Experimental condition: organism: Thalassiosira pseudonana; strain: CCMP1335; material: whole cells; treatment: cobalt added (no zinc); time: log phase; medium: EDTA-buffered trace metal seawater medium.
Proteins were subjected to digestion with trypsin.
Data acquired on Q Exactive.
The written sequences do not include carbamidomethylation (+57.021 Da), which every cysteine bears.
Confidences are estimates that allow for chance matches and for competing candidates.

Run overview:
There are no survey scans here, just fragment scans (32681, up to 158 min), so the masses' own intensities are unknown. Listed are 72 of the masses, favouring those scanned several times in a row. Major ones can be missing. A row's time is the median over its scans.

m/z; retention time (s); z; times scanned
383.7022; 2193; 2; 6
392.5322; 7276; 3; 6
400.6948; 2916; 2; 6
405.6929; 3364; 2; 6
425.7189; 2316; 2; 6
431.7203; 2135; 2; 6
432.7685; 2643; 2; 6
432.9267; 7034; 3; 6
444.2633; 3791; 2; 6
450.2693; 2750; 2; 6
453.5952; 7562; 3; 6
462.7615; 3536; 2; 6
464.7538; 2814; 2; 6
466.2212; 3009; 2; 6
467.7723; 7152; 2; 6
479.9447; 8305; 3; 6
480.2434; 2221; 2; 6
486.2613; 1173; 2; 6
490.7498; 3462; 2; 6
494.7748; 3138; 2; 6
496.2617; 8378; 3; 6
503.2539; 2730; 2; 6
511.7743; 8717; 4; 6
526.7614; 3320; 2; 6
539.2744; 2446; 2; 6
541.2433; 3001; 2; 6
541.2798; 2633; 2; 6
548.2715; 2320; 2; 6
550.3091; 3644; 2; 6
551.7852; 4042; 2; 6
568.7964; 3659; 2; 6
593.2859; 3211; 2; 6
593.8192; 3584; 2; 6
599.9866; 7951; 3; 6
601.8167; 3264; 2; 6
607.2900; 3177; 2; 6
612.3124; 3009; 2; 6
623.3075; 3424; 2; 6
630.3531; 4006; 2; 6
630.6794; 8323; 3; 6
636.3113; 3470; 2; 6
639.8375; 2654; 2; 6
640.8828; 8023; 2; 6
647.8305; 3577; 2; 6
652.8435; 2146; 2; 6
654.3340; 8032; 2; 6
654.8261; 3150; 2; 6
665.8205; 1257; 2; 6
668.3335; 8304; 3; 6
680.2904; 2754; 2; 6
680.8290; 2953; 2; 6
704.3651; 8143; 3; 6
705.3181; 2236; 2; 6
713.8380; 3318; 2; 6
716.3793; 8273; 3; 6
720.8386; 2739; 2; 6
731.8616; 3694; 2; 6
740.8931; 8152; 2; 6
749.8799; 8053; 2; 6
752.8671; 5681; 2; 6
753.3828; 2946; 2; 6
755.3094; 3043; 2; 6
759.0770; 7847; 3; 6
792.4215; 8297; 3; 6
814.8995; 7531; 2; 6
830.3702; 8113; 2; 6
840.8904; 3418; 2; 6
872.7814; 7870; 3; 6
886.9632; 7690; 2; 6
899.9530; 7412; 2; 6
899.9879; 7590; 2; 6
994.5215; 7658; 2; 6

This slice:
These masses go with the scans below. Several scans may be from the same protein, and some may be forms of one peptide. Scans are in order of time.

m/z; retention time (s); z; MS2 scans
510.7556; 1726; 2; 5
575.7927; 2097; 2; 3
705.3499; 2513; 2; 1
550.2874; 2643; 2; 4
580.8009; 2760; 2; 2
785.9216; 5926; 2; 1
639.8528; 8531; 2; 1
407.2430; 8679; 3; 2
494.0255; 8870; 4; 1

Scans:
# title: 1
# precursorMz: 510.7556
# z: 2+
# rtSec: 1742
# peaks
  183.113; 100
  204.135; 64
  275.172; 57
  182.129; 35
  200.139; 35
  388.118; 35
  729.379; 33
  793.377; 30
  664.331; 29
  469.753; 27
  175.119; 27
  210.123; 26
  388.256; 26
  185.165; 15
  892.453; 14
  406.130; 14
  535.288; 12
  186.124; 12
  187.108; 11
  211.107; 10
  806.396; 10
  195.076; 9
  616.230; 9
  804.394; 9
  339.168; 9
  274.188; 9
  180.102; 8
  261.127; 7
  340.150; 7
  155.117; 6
Fragment matches:
204.135 → y(2) +GK
275.172 → y(3) +A
388.256 → y(4) +L
535.288 → y(5) +M[Oxidation]
664.331 → y(6) +E
793.377 → y(7) +E
892.453 → y(8) +V
186.124 → y(2)-H2O
187.108 → y(2)-NH3
729.379 → y(7)-CH4SO
210.123 → b(2)-H2O
211.107 → b(2)-NH3
339.168 → b(3)-H2O
340.150 → b(3)-NH3
616.230 → b(5)-NH3
200.139 → a(2)
261.127 → internal-M[Oxidation]L
388.118 → internal-EEM[Oxidation]-H2O
406.130 → internal-EEM[Oxidation]
Ranked matches:
- QVEEM[Oxidation]LAGK, probability 99%
Protein: Synthase of ATP synthase (THAPSDRAFT_29359, B8C8L2, Thalassiosira pseudonana)

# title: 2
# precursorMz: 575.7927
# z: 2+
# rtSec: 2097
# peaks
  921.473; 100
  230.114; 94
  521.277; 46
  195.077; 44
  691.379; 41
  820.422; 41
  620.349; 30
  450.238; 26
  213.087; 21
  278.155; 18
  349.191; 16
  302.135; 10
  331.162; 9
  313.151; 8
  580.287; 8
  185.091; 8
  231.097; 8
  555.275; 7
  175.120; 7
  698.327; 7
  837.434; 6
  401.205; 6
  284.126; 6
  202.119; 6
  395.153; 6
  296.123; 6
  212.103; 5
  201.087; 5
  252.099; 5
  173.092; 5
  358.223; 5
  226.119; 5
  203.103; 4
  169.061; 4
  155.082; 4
Fragment matches:
278.155 → y(2) +MK
349.191 → y(3) +A
450.238 → y(4) +T
521.277 → y(5) +A
620.349 → y(6) +V
691.379 → y(7) +A
820.422 → y(8) +E
921.473 → y(9) +T
230.114 → b(2) +TQ
331.162 → b(3) +T
212.103 → b(2)-H2O
213.087 → b(2)-NH3
313.151 → b(3)-H2O
202.119 → a(2)
155.082 → internal-AT-H2O
173.092 → internal-AT
201.087 → internal-EA
203.103 → internal-TE-CO
231.097 → internal-TE
284.126 → internal-TEA-H2O
302.135 → internal-TEA
401.205 → internal-TEAV
Ranked matches:
- TQTEAVATAMK, probability 99%
Protein: Synthase of ATP synthase (THAPSDRAFT_29359, B8C8L2, Thalassiosira pseudonana)

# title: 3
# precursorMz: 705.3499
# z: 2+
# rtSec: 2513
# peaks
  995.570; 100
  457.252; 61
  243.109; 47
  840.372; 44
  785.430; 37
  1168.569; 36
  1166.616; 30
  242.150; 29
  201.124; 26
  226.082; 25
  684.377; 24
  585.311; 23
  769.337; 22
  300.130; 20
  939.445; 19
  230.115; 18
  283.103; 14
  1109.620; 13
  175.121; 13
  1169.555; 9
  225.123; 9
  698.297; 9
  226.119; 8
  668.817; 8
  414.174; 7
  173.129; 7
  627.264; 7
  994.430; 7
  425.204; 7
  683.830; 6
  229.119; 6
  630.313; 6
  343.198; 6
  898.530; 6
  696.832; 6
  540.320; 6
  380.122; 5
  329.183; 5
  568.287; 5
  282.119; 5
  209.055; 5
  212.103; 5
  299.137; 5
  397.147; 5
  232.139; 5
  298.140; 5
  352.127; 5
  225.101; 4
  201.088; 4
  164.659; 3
Fragment matches:
425.204 → y(3) +YDK
627.264 → y(5) +SD
698.297 → y(6) +A
769.337 → y(7) +A
840.372 → y(8) +A
939.445 → y(9) +V
242.150 → b(2) +IQ
343.198 → b(3) +T
225.123 → b(2)-NH3
696.832 → prec-NH3(2+)
212.103 → internal-AAS-H2O
230.115 → internal-AAS
329.183 → internal-TQV
Ranked matches:
- IQTQVAAASDYDK, probability 99%
Protein: peptide-methionine (S)-S-oxide reductase (MSA1, B8BYR2, Thalassiosira pseudonana)

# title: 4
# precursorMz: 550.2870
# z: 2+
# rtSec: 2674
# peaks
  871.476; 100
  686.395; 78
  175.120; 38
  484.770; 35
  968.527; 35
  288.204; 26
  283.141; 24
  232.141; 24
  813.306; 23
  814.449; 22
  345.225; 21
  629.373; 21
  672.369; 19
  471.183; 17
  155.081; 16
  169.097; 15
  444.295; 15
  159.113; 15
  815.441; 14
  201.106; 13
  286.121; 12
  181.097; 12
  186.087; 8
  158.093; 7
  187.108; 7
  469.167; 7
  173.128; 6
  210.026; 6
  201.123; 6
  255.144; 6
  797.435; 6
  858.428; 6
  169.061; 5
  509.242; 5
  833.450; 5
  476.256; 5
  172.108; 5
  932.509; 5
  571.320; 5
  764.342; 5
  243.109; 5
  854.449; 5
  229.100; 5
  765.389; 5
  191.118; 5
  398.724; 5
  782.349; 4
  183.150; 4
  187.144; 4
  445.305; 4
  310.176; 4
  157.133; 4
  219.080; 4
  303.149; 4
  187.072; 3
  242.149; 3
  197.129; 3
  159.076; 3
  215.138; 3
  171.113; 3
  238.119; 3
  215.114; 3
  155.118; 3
Fragment matches: no ion series assigned
Ranked matches: unidentified

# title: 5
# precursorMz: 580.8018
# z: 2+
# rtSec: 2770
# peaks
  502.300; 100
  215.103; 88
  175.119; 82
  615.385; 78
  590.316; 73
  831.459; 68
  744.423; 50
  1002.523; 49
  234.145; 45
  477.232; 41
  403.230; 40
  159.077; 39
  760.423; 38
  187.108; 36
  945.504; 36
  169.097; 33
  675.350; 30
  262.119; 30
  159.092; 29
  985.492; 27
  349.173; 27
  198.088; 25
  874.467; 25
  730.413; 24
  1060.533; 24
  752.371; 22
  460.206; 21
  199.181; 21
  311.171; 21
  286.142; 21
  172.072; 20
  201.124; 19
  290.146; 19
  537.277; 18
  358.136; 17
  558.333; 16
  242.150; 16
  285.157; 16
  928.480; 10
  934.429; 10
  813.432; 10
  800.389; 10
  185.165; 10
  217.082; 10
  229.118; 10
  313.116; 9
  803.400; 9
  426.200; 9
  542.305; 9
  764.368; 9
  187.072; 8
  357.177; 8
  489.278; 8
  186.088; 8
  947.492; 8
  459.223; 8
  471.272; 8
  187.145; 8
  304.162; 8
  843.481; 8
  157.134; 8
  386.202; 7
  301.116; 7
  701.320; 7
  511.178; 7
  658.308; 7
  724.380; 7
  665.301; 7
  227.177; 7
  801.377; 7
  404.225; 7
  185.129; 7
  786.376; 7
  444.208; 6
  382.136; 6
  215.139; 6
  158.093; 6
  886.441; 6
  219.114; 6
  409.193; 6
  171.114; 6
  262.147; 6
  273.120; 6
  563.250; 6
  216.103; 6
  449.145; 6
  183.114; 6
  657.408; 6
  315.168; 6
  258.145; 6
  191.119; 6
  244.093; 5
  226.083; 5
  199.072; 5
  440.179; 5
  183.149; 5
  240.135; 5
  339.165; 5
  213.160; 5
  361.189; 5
Fragment matches:
234.145 → y(2) +SK
349.173 → y(3) +D
477.232 → y(4) +Q
590.316 → y(5) +I
760.423 → y(7) +GI
874.467 → y(8) +N
945.504 → y(9) +A
1060.533 → y(10) +D
215.103 → b(2) +VD
286.142 → b(3) +A
459.223 → y(4)-H2O
460.206 → y(4)-NH3
928.480 → y(9)-NH3
440.179 → b(5)-NH3
187.108 → a(2)
258.145 → a(3)
285.157 → internal-NGI
301.116 → internal-DAN
357.177 → internal-IQD
358.136 → internal-DANG
444.208 → internal-IQDS
Ranked matches:
- VDANGIIQDSK selected as M+1, probability 99%
Protein: NifU like N terminal domain, iron (THAPSDRAFT_36099, B8C7U0, Thalassiosira pseudonana)

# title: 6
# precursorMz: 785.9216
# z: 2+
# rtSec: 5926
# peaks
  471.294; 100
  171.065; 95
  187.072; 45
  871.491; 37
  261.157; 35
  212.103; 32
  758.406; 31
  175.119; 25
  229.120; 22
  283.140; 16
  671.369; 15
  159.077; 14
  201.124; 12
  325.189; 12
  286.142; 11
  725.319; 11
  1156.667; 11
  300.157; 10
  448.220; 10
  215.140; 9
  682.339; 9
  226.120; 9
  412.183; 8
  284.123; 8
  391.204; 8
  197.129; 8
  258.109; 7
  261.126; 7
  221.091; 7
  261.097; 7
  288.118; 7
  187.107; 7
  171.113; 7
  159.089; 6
Fragment matches:
261.157 → y(2) +NK
471.294 → y(4) +PL
671.369 → y(6) +AE
758.406 → y(7) +S
871.491 → y(8) +I
1156.667 → y(11) +ATI
187.072 → b(2) +GE
286.142 → b(3) +V
682.339 → b(7)-H2O
159.077 → a(2)
197.129 → internal-TI-H2O
201.124 → internal-IS
215.140 → internal-TI
229.120 → internal-EV
288.118 → internal-SAE
300.157 → internal-VEA
325.189 → internal-PLN
Ranked matches:
- GEVEATIISAEPLNK, probability 99%
Protein: Synthase of ATP synthase (THAPSDRAFT_29359, B8C8L2, Thalassiosira pseudonana)

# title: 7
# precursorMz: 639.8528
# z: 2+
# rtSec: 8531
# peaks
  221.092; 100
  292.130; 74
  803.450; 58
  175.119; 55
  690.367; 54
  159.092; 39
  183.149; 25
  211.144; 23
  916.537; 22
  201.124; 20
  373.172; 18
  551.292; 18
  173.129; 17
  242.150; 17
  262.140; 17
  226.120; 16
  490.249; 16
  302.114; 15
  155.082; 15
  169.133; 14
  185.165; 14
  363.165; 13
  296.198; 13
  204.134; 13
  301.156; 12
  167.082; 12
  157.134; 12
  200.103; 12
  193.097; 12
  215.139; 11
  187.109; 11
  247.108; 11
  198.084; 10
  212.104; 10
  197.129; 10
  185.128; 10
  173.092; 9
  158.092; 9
Fragment matches:
262.140 → y(2) +DK
490.249 → y(4) +VE
690.367 → y(6) +SL
803.450 → y(7) +L
916.537 → y(8) +L
221.092 → b(2) +YG
292.130 → b(3) +A
363.165 → b(4) +A
373.172 → y(3)-H2O
193.097 → a(2)
157.134 → internal-AL-CO
173.129 → internal-LS-CO
185.128 → internal-AL
200.103 → internal-GAA
201.124 → internal-LS
Ranked matches:
- YGAALLSLVEDK, probability 99%
Protein: W2 domain-containing protein (THAPSDRAFT_24550, B8CAP0, Thalassiosira pseudonana)

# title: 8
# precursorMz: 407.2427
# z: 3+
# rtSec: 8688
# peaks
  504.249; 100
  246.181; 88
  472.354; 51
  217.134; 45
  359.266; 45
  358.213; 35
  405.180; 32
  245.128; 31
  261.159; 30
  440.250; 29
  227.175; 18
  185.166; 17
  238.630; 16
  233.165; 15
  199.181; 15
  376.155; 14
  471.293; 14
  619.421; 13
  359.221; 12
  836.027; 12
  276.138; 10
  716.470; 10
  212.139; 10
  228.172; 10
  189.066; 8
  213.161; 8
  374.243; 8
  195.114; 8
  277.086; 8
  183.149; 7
Fragment matches:
246.181 → y(2) +VK
359.266 → y(3) +I
472.354 → y(4) +L
619.421 → y(5) +F
716.470 → y(6) +P
276.138 → b(2) +KM[Oxidation]
405.180 → b(3) +E
504.249 → b(4) +V
228.172 → y(2)-H2O
212.139 → b(2)-CH4SO
440.250 → b(4)-CH4SO
185.166 → internal-IV-CO
199.181 → internal-LI-CO
213.161 → internal-IV
217.134 → internal-PF-CO
227.175 → internal-LI
233.165 → internal-FL-CO
245.128 → internal-PF
261.159 → internal-FL
277.086 → internal-M[Oxidation]E
358.213 → internal-PFL
374.243 → internal-FLI
376.155 → internal-M[Oxidation]EV
Ranked matches:
- KM[Oxidation]EVPFLIVK, probability 99%
Protein: 60S ribosomal protein L7a (THAPS_269961, B5YM44, Thalassiosira pseudonana)

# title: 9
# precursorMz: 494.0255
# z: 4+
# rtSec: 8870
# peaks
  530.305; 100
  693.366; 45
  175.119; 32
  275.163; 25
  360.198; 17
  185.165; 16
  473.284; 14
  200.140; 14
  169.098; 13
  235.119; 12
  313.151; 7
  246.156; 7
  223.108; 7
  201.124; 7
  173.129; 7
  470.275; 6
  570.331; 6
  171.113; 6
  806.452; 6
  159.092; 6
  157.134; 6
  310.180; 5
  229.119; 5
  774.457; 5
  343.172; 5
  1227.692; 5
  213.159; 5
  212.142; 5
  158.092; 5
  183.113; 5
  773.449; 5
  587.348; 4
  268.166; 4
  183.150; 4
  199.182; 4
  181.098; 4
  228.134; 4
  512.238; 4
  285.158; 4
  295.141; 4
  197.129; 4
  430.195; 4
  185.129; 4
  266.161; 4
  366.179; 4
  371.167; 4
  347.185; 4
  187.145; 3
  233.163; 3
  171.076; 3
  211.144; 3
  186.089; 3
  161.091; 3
Fragment matches:
175.119 → y(1) +R
246.156 → y(2) +A
360.198 → y(3) +N
473.284 → y(4) +L
530.305 → y(5) +G
693.366 → y(6) +Y
347.185 → y(6)(2+)
806.452 → y(7) +L
1227.692 → y(11)
169.098 → b(2) +AP
158.092 → y(1)-NH3
343.172 → y(3)-NH3
366.179 → b(4)-H2O
171.113 → internal-GL
183.150 → internal-PL-CO
186.089 → internal-NA
200.140 → internal-LN-CO
211.144 → internal-PL
228.134 → internal-LN
235.119 → internal-PH
266.161 → internal-HK
285.158 → internal-GLN
295.141 → internal-PTN-H2O
313.151 → internal-PTN
Ranked matches:
- APTNPHKPPLNLYGLNAR, probability 99%
Protein: Synthase of ATP synthase (THAPSDRAFT_29359, B8C8L2, Thalassiosira pseudonana)

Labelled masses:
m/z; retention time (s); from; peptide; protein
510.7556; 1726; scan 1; QVEEM[Oxidation]LAGK; Synthase of ATP synthase (B8C8L2)
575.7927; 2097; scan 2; TQTEAVATAMK; Synthase of ATP synthase (B8C8L2)
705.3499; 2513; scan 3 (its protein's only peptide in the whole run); IQTQVAAASDYDK; MSA1 (rests on one peptide)
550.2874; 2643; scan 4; unlabelled; -
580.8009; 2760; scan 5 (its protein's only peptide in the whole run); VDANGIIQDSK selected as M+1; NifU like N terminal domain, iron (B8C7U0) (rests on one peptide)
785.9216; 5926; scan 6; GEVEATIISAEPLNK; Synthase of ATP synthase (B8C8L2)
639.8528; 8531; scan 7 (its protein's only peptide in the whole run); YGAALLSLVEDK; W2 domain-containing protein (B8CAP0) (rests on one peptide)
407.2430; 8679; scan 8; KM[Oxidation]EVPFLIVK; 60S ribosomal protein L7a (B5YM44)
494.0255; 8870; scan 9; APTNPHKPPLNLYGLNAR; Synthase of ATP synthase (B8C8L2)

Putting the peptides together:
- Scans 1, 2, 6 and 9: 4 peptides of Synthase of ATP synthase (THAPSDRAFT_29359, B8C8L2, Thalassiosira pseudonana). These scans cover residues 22-39, 91-99 and 136-161 of its 209 residues.